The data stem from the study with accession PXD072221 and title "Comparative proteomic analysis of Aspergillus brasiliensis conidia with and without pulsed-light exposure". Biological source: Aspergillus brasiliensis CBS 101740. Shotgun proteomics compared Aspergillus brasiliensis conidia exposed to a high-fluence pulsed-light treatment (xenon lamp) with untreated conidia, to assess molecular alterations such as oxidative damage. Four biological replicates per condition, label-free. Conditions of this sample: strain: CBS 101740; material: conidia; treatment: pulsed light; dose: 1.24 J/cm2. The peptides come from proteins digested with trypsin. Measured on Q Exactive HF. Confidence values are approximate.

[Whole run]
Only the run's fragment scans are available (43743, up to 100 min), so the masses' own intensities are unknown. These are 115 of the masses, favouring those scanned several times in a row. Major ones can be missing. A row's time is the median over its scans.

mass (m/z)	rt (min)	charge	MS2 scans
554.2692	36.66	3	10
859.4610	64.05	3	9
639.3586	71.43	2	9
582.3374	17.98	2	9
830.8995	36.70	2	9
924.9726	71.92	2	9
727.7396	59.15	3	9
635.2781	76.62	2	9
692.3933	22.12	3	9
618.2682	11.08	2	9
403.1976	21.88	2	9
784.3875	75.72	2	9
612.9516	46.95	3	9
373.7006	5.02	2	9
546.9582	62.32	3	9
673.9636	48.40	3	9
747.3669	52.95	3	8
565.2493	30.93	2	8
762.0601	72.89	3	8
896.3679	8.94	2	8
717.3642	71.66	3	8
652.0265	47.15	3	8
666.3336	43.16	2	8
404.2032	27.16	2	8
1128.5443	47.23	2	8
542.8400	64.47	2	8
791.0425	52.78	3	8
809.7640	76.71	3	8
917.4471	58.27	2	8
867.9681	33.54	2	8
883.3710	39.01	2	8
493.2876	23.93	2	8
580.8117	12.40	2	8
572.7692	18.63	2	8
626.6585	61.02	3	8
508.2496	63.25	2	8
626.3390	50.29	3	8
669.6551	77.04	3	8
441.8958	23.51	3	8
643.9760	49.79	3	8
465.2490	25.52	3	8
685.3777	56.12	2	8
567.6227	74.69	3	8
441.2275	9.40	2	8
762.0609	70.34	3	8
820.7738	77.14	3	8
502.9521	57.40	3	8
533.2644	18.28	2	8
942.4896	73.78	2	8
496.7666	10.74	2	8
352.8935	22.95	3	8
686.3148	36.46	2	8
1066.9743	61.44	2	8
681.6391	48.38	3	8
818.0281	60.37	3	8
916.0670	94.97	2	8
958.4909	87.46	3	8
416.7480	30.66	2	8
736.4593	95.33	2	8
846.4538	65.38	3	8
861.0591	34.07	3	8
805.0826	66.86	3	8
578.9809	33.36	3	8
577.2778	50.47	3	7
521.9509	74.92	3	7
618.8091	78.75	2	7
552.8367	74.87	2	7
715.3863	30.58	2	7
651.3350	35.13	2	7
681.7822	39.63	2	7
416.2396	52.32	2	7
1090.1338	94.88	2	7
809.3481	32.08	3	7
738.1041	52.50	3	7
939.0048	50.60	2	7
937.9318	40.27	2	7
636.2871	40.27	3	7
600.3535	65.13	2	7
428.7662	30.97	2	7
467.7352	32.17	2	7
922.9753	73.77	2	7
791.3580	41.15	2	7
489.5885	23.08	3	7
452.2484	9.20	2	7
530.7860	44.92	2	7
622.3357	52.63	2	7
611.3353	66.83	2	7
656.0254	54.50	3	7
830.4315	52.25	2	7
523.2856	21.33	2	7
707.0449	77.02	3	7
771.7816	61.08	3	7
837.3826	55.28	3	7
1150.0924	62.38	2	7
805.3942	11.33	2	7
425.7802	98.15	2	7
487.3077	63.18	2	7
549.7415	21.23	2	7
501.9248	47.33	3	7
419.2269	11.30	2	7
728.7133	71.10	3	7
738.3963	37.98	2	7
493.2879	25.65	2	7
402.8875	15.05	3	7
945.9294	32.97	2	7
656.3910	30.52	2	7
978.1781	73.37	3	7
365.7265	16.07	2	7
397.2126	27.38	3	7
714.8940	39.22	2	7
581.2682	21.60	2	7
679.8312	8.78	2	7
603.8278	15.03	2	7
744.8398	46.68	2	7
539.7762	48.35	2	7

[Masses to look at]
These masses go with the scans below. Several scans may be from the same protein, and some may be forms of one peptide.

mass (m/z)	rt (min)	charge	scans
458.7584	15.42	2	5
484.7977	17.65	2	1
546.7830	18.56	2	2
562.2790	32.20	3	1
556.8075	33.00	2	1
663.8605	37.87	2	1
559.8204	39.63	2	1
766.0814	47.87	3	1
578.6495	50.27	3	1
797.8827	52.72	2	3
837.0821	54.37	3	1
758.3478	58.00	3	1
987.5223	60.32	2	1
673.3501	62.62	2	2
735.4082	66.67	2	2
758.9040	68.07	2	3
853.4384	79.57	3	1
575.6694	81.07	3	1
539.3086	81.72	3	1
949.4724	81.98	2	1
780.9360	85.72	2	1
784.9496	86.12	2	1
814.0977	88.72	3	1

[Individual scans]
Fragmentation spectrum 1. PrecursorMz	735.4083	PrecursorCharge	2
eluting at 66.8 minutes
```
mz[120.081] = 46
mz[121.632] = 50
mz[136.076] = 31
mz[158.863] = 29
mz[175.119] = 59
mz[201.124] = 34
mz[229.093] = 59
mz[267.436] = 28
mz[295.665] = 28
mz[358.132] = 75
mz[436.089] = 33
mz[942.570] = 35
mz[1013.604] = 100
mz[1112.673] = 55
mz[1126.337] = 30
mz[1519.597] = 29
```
Assigned peaks: 175.12 is y1, 942.57 is y8, 1013.60 is y9, 1112.67 is y10, 229.09 is b2, 358.13 is b3
Interpretation: NNEVATQALQLLR
Certainty: 0.90

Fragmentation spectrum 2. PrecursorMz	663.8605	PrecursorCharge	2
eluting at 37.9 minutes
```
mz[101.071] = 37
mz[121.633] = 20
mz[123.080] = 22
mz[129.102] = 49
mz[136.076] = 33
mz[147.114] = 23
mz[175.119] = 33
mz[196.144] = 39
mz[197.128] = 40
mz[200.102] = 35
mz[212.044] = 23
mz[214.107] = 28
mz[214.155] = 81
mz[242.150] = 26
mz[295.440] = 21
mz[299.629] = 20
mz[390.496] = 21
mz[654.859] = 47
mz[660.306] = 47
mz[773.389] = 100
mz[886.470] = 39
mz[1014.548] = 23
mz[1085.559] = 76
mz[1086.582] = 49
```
Assigned peaks: 175.12 is y1, 660.31 is y6, 773.39 is y7, 886.47 is y8, 1085.56 is y10, 242.15 is b2, 101.07 is a1, 214.16 is a2, 654.86 is prec-H2O 2+, 200.10 is internal AQ
Interpretation: QIAQILQENGGR
Certainty: 0.99

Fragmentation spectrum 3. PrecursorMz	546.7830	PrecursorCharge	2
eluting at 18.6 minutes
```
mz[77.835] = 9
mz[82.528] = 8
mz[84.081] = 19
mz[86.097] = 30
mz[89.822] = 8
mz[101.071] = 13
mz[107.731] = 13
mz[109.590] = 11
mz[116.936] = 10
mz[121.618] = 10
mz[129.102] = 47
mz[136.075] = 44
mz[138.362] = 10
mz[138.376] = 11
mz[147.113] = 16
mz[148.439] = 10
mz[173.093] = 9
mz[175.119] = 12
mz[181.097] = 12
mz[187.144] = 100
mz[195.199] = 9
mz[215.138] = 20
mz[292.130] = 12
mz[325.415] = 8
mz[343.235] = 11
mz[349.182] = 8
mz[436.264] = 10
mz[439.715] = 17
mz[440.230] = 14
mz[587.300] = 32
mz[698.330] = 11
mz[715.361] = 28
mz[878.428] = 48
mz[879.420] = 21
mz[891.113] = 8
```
Assigned peaks: 175.12 is y1, 440.23 is y3, 587.30 is y4, 715.36 is y5, 878.43 is y6, 439.72 is y6 2+, 215.14 is b2, 698.33 is y5-NH3, 187.14 is a2, 292.13 is internal YQ, 86.10 is imm(L/I), 101.07 is imm(Q), 136.08 is imm(Y)
Interpretation: TLYQFHQR
Certainty: 0.99

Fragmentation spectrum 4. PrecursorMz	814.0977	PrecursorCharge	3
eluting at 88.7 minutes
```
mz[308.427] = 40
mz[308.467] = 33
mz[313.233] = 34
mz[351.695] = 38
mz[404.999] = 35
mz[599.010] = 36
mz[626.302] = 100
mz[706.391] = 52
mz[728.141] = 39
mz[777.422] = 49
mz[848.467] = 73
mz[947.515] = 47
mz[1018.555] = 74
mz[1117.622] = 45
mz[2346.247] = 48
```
Assigned peaks: 706.39 is y6, 777.42 is y7, 848.47 is y8, 947.52 is y9, 1018.56 is y10, 1117.62 is y11
Interpretation: LGLAGDFQYTNAAVAVAAAAEFLR picked at isotope +1
Certainty: 0.90

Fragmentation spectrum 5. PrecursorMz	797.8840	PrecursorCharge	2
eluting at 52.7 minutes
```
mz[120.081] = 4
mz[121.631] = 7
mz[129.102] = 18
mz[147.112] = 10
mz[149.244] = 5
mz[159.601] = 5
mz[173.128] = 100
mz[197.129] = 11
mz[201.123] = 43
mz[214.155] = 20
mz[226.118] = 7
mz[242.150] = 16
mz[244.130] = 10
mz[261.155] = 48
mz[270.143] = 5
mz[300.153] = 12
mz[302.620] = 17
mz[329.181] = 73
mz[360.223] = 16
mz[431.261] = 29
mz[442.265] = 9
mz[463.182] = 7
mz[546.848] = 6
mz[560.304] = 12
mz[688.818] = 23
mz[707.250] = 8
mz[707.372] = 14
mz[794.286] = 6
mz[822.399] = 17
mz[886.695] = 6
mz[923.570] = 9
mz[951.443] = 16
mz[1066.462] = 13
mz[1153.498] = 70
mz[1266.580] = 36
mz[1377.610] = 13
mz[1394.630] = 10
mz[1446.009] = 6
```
Assigned peaks: 147.11 is y1, 261.16 is y2, 360.22 is y3, 431.26 is y4, 560.30 is y5, 707.37 is y6, 822.40 is y7, 951.44 is y8, 1066.46 is y9, 1153.50 is y10, 1266.58 is y11, 1394.63 is y12, 201.12 is b2, 329.18 is b3, 442.27 is b4, 129.10 is y1-H2O, 244.13 is y2-NH3, 1377.61 is y12-NH3, 688.82 is y12-H2O 2+, 173.13 is a2, 214.16 is internal IQ-CO, 242.15 is internal IQ, 300.15 is internal EAV, 463.18 is internal DFEA, 120.08 is imm(F)
Interpretation: SIQLSDEDFEAVNK
Certainty: 0.99

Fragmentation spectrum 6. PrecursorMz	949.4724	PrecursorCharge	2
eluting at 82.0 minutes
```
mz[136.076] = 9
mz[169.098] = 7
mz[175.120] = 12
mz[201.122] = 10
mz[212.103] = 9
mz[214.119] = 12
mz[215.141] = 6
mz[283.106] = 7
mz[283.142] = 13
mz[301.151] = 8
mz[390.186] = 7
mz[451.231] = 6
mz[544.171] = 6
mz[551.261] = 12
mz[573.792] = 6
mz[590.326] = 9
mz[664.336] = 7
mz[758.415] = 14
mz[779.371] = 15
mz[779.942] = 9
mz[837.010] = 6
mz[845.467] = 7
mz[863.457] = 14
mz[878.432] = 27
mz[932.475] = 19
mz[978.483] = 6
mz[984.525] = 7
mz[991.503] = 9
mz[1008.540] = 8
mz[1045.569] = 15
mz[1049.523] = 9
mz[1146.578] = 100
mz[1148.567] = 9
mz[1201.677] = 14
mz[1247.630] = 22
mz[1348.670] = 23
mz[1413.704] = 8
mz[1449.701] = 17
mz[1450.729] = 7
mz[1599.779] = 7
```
Assigned peaks: 175.12 is y1, 451.23 is y3, 863.46 is y7, 978.48 is y8, 1049.52 is y9, 1146.58 is y10, 573.79 is y10 2+, 1247.63 is y11, 1348.67 is y12, 1449.70 is y13, 214.12 is b2, 301.15 is b3, 845.47 is y7-H2O, 283.14 is b3-H2O, 169.10 is internal PA
Interpretation: VNSFTTTPADVLAEFER picked at isotope +1
Certainty: 0.99

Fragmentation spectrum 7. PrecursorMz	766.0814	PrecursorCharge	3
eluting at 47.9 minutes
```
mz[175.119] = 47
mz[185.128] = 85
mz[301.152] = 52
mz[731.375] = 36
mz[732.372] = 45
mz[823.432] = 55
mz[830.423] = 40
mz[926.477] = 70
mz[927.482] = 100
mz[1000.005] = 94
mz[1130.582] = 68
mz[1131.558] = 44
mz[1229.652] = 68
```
Assigned peaks: 175.12 is y1, 830.42 is y7, 927.48 is y8, 1229.65 is y11, 926.48 is y17 2+, 1000.01 is y18 2+, 185.13 is b2, 823.43 is y15-H2O 2+
Interpretation: IAIFTSPHTVSSKPDELNALR
Certainty: 0.90

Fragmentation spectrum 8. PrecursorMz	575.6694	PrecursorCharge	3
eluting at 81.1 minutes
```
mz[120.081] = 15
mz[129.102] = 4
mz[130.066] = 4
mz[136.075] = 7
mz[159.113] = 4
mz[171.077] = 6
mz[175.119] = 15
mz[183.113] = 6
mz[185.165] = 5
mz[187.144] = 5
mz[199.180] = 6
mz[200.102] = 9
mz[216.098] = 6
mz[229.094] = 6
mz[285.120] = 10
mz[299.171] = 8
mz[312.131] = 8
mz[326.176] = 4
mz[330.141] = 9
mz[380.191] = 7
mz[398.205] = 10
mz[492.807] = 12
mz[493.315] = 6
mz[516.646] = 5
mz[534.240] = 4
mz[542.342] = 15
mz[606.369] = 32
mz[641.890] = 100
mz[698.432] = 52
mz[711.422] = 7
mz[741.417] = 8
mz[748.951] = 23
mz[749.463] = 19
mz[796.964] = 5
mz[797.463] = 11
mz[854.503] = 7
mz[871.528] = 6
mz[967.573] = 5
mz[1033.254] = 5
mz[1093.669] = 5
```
Assigned peaks: 175.12 is y1, 871.53 is y7, 492.81 is y8 2+, 542.34 is y9 2+, 606.37 is y10 2+, 641.89 is y11 2+, 698.43 is y12 2+, 748.95 is y13 2+, 229.09 is b3, 330.14 is b4, 741.42 is y6-NH3, 854.50 is y7-NH3, 796.96 is y14-H2O 2+, 797.46 is y14-NH3 2+, 312.13 is b4-H2O, 200.10 is internal AQ, 216.10 is internal NT, 299.17 is internal AQV
Interpretation: GGNTLAQVLIAWGLRR
Certainty: 0.99

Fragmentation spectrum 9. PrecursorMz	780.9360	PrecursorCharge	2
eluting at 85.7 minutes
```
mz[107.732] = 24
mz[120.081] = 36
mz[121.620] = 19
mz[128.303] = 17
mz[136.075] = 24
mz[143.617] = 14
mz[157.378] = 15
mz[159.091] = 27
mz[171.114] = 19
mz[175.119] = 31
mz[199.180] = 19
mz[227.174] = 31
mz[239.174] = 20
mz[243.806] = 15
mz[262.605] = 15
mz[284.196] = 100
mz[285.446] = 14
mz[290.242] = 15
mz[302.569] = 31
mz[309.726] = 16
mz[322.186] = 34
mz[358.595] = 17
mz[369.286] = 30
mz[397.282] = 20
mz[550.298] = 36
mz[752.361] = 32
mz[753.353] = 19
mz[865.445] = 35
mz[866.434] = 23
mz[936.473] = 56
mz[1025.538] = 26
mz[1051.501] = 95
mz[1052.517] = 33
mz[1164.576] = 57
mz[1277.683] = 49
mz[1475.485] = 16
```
Assigned peaks: none made
Interpretation: unknown

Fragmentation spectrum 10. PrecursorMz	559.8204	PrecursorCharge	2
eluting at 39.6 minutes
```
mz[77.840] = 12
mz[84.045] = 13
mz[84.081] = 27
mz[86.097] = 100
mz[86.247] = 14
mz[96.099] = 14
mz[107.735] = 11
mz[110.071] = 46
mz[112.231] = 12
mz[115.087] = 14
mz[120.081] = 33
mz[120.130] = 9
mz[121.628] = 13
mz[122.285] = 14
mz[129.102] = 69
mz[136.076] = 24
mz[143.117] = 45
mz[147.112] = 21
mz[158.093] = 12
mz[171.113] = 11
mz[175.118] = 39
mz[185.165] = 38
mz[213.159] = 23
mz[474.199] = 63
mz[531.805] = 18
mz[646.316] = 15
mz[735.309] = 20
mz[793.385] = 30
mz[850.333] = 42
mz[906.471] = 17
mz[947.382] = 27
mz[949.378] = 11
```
Assigned peaks: 175.12 is y1, 646.32 is y5, 793.39 is y6, 906.47 is y7, 213.16 is b2, 158.09 is y1-NH3, 185.17 is a2, 84.05 is imm(Q-NH3), 86.10 is imm(L/I), 120.08 is imm(F)
Interpretation: VLIFNQQTR
Certainty: 0.75

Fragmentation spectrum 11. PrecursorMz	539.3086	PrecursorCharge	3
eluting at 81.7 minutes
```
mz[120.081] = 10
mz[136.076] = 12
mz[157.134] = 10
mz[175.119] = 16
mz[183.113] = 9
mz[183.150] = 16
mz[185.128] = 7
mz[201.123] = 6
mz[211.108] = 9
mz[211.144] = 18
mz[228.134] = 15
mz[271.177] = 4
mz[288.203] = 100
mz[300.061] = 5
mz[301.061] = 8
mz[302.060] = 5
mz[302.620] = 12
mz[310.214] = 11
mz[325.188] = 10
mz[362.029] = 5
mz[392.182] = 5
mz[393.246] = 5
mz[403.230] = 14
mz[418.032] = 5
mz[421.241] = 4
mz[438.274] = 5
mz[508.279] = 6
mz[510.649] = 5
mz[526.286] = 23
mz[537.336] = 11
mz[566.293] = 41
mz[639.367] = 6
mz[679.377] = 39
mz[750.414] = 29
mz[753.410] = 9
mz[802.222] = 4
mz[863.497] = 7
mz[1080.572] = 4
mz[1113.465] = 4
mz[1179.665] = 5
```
Assigned peaks: 175.12 is y1, 288.20 is y2, 403.23 is y3, 566.29 is y4, 679.38 is y5, 750.41 is y6, 863.50 is y7, 228.13 is b2, 325.19 is b3, 438.27 is b4, 537.34 is b5, 753.41 is b7, 271.18 is y2-NH3, 211.11 is b2-NH3, 421.24 is b4-NH3, 157.13 is internal LA-CO, 183.11 is internal VT-H2O, 183.15 is internal PL-CO, 185.13 is internal LA, 201.12 is internal VT, 211.14 is internal PL, 310.21 is internal PLV, 392.18 is internal LYD, 526.29 is internal PLVTD, 639.37 is internal PLVTDL, 136.08 is imm(Y)
Interpretation: LNPLVTDLALYDIR
Certainty: 0.99

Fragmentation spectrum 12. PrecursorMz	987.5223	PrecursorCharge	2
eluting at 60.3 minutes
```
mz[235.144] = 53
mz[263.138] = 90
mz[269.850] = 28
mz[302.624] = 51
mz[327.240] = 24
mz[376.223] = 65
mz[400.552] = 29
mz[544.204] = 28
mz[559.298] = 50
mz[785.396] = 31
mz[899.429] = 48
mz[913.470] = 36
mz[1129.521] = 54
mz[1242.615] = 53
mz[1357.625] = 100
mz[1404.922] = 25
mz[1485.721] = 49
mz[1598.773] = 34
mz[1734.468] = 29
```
Assigned peaks: 559.30 is y4, 785.40 is y6, 899.43 is y7, 1129.52 is y9, 1242.62 is y10, 1357.63 is y11, 1485.72 is y12, 263.14 is b2, 376.22 is b3, 235.14 is a2
Interpretation: YVILKDLTENPEPTWR
Certainty: 0.99

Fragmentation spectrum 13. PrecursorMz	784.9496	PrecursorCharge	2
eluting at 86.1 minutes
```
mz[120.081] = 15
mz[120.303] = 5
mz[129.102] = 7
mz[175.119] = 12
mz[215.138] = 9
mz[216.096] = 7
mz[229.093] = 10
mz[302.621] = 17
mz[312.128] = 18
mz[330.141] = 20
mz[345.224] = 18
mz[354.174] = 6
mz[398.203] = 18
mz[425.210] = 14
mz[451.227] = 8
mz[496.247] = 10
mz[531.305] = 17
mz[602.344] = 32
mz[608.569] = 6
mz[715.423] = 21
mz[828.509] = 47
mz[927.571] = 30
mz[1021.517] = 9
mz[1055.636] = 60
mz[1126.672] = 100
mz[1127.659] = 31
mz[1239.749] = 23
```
Against scan 8, this peptide measures about 156.10 Da lighter. The peaks in common include that scan's b3, b4 and y1. Shifted by that mass: that scan's y7 to 715.42 (y6 here).
Assigned peaks: 175.12 is y1, 345.22 is y3, 531.31 is y4, 602.34 is y5, 715.42 is y6, 828.51 is y7, 927.57 is y8, 1055.64 is y9, 1126.67 is y10, 1239.75 is y11, 229.09 is b3, 330.14 is b4, 312.13 is b4-H2O, 425.21 is b5-H2O, 496.25 is b6-H2O, 215.14 is internal TL, 216.10 is internal NT
Interpretation: GGNTLAQVLIAWGLR
Certainty: 0.99

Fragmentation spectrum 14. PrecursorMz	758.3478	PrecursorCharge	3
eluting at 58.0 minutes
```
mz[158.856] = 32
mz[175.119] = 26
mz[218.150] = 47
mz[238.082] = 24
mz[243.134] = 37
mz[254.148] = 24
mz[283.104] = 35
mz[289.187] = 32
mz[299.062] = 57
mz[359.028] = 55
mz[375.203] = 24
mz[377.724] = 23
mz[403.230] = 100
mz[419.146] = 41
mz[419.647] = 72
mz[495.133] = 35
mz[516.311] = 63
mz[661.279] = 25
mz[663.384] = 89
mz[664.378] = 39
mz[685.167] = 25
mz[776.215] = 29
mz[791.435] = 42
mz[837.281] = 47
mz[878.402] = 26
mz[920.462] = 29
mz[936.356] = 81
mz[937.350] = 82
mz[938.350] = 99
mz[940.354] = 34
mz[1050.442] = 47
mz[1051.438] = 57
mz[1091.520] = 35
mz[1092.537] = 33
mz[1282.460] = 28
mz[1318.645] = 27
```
Assigned peaks: none made
Interpretation: no reliable match

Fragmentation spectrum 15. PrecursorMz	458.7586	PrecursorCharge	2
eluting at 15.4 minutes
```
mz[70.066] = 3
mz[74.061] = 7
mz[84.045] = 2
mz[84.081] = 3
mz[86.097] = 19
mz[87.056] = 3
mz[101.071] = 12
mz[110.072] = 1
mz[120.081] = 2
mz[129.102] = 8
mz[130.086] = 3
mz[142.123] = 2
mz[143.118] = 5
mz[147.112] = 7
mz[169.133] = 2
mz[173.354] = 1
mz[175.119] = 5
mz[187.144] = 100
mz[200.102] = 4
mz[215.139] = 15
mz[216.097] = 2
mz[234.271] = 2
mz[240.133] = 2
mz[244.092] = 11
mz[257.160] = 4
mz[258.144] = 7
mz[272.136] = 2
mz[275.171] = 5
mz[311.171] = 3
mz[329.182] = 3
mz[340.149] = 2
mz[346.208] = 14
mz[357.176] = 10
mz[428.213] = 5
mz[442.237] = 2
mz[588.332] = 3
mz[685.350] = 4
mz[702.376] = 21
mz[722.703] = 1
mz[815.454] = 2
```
Assigned peaks: none made
Interpretation: not identified

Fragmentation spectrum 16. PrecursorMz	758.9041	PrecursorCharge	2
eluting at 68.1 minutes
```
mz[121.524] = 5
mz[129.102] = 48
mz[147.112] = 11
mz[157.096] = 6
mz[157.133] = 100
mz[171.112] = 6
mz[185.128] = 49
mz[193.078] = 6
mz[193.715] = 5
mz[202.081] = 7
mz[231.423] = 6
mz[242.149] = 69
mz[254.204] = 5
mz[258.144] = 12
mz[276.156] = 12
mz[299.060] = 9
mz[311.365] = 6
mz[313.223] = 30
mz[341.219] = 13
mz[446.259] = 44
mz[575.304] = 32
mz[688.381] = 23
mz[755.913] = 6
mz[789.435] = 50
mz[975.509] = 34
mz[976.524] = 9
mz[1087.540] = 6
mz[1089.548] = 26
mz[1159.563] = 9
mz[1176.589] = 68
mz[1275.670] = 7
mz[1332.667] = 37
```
Assigned peaks: 147.11 is y1, 276.16 is y2, 446.26 is y4, 575.30 is y5, 688.38 is y6, 789.44 is y7, 975.51 is y8, 1089.55 is y9, 1176.59 is y10, 1275.67 is y11, 1332.67 is y12, 185.13 is b2, 242.15 is b3, 341.22 is b4, 129.10 is y1-H2O, 258.14 is y2-H2O, 1159.56 is y10-NH3, 157.13 is a2, 313.22 is a4, 157.10 is internal GV, 171.11 is internal IG, 202.08 is internal SN
Interpretation: AIGVSNWTIEGLEK
Certainty: 0.99

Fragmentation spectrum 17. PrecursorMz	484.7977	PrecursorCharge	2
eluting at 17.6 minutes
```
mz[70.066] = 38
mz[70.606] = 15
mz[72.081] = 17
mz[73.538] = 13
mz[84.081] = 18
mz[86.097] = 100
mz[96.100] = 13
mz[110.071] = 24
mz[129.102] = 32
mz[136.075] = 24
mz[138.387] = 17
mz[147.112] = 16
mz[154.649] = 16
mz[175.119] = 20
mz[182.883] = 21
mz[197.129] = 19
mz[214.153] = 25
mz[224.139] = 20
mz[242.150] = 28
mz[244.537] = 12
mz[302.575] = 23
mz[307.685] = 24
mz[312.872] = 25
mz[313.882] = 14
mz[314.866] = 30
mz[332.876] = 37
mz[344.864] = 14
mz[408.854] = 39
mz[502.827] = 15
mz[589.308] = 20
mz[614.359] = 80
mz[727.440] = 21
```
Assigned peaks: none made
Interpretation: no peptide assigned

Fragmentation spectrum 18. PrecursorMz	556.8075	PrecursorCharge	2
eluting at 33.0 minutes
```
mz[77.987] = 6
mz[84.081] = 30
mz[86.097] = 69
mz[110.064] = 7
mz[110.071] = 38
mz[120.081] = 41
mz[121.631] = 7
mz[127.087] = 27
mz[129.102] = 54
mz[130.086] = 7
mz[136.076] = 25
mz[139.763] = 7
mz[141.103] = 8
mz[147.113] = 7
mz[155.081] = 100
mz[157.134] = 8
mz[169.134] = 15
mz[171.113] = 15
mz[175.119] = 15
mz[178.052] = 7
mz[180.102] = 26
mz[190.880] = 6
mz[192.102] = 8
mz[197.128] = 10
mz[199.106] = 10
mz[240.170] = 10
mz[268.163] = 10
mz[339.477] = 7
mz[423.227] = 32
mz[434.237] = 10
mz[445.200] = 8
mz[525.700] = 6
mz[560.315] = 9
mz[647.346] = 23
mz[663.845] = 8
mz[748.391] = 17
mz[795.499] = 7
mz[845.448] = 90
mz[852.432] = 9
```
Assigned peaks: 175.12 is y1, 560.32 is y5, 647.35 is y6, 748.39 is y7, 845.45 is y8, 423.23 is y8 2+, 155.08 is b2, 268.16 is b3, 127.09 is a2, 240.17 is a3, 171.11 is internal PT-CO, 199.11 is internal PT, 86.10 is imm(L/I)
Interpretation: GPIPTSALSNR
Certainty: 0.99

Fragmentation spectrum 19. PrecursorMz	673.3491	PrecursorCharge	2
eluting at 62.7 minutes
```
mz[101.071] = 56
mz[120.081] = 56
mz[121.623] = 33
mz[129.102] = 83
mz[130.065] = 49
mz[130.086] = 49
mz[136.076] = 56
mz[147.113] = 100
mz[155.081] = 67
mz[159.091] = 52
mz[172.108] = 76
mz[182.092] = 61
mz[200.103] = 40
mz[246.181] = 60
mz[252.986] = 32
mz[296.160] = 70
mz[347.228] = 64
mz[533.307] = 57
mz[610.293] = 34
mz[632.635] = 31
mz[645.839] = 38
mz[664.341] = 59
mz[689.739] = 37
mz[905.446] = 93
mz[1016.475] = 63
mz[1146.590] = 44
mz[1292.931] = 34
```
Assigned peaks: 147.11 is y1, 246.18 is y2, 347.23 is y3, 533.31 is y4, 905.45 is y7, 1146.59 is y9, 200.10 is b2, 129.10 is y1-H2O, 130.09 is y1-NH3, 1016.48 is y8-NH3, 182.09 is b2-H2O, 296.16 is b3-NH3, 101.07 is a1, 172.11 is a2, 664.34 is prec-H2O 2+, 159.09 is imm(W)
Interpretation: QALQDAWWTVK
Certainty: 0.99

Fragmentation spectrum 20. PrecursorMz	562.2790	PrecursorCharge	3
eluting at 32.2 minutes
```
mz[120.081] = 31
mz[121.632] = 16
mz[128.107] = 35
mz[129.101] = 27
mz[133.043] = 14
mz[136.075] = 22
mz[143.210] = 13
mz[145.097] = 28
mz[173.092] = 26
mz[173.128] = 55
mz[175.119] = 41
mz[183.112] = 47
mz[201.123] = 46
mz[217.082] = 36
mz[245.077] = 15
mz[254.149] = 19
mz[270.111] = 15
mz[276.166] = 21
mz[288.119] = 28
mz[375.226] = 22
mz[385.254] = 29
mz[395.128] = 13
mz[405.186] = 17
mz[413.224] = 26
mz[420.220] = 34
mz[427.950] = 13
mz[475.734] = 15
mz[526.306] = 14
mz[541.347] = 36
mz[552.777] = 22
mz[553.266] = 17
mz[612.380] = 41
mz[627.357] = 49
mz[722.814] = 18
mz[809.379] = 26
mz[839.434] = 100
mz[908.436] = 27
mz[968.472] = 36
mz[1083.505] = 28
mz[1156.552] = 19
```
Assigned peaks: none made
Interpretation: no confident match

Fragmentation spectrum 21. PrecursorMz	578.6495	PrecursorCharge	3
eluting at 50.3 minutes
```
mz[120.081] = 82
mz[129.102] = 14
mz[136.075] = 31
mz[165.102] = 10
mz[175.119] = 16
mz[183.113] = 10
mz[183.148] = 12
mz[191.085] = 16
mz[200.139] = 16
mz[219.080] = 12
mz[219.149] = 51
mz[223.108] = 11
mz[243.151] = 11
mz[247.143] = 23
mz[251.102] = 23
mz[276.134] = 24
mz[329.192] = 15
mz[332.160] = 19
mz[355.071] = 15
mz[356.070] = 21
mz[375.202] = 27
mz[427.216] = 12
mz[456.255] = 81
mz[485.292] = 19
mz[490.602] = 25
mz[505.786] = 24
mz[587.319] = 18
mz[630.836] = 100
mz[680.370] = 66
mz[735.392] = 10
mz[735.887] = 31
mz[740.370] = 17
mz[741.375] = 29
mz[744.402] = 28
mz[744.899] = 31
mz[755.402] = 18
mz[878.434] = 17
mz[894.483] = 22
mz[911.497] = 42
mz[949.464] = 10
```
Assigned peaks: 175.12 is y1, 329.19 is y3, 165.10 is y3 2+, 485.29 is y4, 243.15 is y4 2+, 911.50 is y8, 456.26 is y8 2+, 505.79 is y9 2+, 587.32 is y10 2+, 630.84 is y11 2+, 680.37 is y12 2+, 744.40 is y13 2+, 247.14 is b2, 375.20 is b3, 894.48 is y8-NH3, 735.39 is y13-H2O 2+, 735.89 is y13-NH3 2+, 219.15 is a2, 223.11 is internal SY-CO, 251.10 is internal SY, 276.13 is internal FQ, 427.22 is internal PLTD, 120.08 is imm(F), 136.08 is imm(Y), 744.90 is y13 2+ isotope
Interpretation: VFQVSYVPLTDRPGR
Certainty: 0.99

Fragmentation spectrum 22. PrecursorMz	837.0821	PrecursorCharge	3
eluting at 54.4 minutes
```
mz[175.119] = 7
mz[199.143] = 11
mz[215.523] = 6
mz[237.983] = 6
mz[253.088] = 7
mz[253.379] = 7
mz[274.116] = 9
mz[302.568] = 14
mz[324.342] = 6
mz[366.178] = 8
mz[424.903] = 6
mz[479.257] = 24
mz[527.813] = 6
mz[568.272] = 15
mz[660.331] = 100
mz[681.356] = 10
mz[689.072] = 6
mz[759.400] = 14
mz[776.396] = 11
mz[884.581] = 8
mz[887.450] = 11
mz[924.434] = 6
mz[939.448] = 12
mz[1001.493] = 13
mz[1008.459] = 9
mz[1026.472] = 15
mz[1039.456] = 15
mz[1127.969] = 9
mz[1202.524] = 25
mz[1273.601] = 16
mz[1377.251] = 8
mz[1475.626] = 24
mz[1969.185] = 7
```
Assigned peaks: 175.12 is y1, 660.33 is y6, 759.40 is y7, 887.45 is y8, 1001.49 is y9, 1273.60 is y12, 253.09 is b2, 366.18 is b3, 479.26 is b4, 776.40 is b7, 939.45 is b8, 1026.47 is b9, 1008.46 is b9-H2O
Interpretation: HDILPEAYSPLGSQNQVPTTGER
Certainty: 0.99

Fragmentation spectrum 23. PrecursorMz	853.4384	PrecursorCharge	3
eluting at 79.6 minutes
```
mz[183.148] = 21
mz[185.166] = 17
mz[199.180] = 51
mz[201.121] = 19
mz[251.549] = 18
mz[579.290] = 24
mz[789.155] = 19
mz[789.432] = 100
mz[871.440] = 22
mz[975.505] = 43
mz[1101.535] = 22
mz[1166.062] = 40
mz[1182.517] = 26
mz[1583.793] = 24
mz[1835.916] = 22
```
Assigned peaks: 579.29 is y4, 789.43 is y6, 975.51 is y7, 1166.06 is y19 2+, 199.18 is a2
Interpretation: LIEDGKC[Carbamidomethyl]RPLVDSVWPLEQFR picked at isotope +1
Certainty: 0.60

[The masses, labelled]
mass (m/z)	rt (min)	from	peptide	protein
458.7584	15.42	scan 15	unlabelled	-
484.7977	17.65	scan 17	unlabelled	-
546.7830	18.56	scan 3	TLYQFHQR	Leukotriene A(4) hydrolase (A0A1L9U763)
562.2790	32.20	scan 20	unlabelled	-
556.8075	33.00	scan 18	GPIPTSALSNR	Proteasome subunit alpha type (A0A1L9UGN8)
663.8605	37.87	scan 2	QIAQILQENGGR	Prohibitin (A0A1L9U6N9)
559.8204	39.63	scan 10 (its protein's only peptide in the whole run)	VLIFNQQTR (uncertain)	Folylpolyglutamate synthase (A0A1L9UI20), if the peptide is right (rests on one peptide)
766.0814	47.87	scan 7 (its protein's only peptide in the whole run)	IAIFTSPHTVSSKPDELNALR	NmrA-like domain-containing protein (A0A1L9UKM9) (rests on one peptide)
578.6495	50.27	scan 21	VFQVSYVPLTDRPGR	Protein-L-isoaspartate O-methyltransferase (A0A1L9V372)
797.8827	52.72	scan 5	SIQLSDEDFEAVNK	D-xylose reductase [NAD(P)H] (A0A1L9USV6)
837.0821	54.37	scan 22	HDILPEAYSPLGSQNQVPTTGER	D-xylose reductase [NAD(P)H] (A0A1L9USV6)
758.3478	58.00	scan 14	unlabelled	-
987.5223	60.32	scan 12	YVILKDLTENPEPTWR	D-xylose reductase [NAD(P)H] (A0A1L9USV6)
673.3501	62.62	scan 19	QALQDAWWTVK	Enoyl reductase (ER) domain-containing protein (A0A1L9U371)
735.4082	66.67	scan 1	NNEVATQALQLLR	Phosphatidate phosphatase APP1 catalytic domain-containing protein (A0A1L9UGA2)
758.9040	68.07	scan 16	AIGVSNWTIEGLEK	D-xylose reductase [NAD(P)H] (A0A1L9USV6)
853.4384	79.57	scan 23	LIEDGKC[Carbamidomethyl]RPLVDSVWPLEQFR picked at isotope +1 (uncertain)	Enoyl reductase (ER) domain-containing protein (A0A1L9U371), if the peptide is right
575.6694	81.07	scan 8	GGNTLAQVLIAWGLRR	D-xylose reductase [NAD(P)H] (A0A1L9USV6)
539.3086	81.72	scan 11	LNPLVTDLALYDIR	Malate dehydrogenase (A0A1L9ULA4)
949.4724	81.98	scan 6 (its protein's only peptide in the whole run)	VNSFTTTPADVLAEFER picked at isotope +1	NmrA-like domain-containing protein (A0A1L9UKM9) (rests on one peptide)
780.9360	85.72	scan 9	unlabelled	-
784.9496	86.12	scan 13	GGNTLAQVLIAWGLR	D-xylose reductase [NAD(P)H] (A0A1L9USV6)
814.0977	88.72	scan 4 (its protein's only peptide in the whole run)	LGLAGDFQYTNAAVAVAAAAEFLR picked at isotope +1	Folylpolyglutamate synthase (A0A1L9UI20) (rests on one peptide)

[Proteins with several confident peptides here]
- Scans 5, 8, 12, 13, 16 and 22: 6 peptides of D-xylose reductase [NAD(P)H] (ASPBRDRAFT_40027, A0A1L9USV6). These scans cover residues 137-152, 165-178, 210-232, 246-261 and 281-294 of its 325 residues.
- Scans 6 and 7: 2 peptides of NmrA-like domain-containing protein (ASPBRDRAFT_43635, A0A1L9UKM9). These scans cover residues 34-54 and 221-237 of its 319 residues.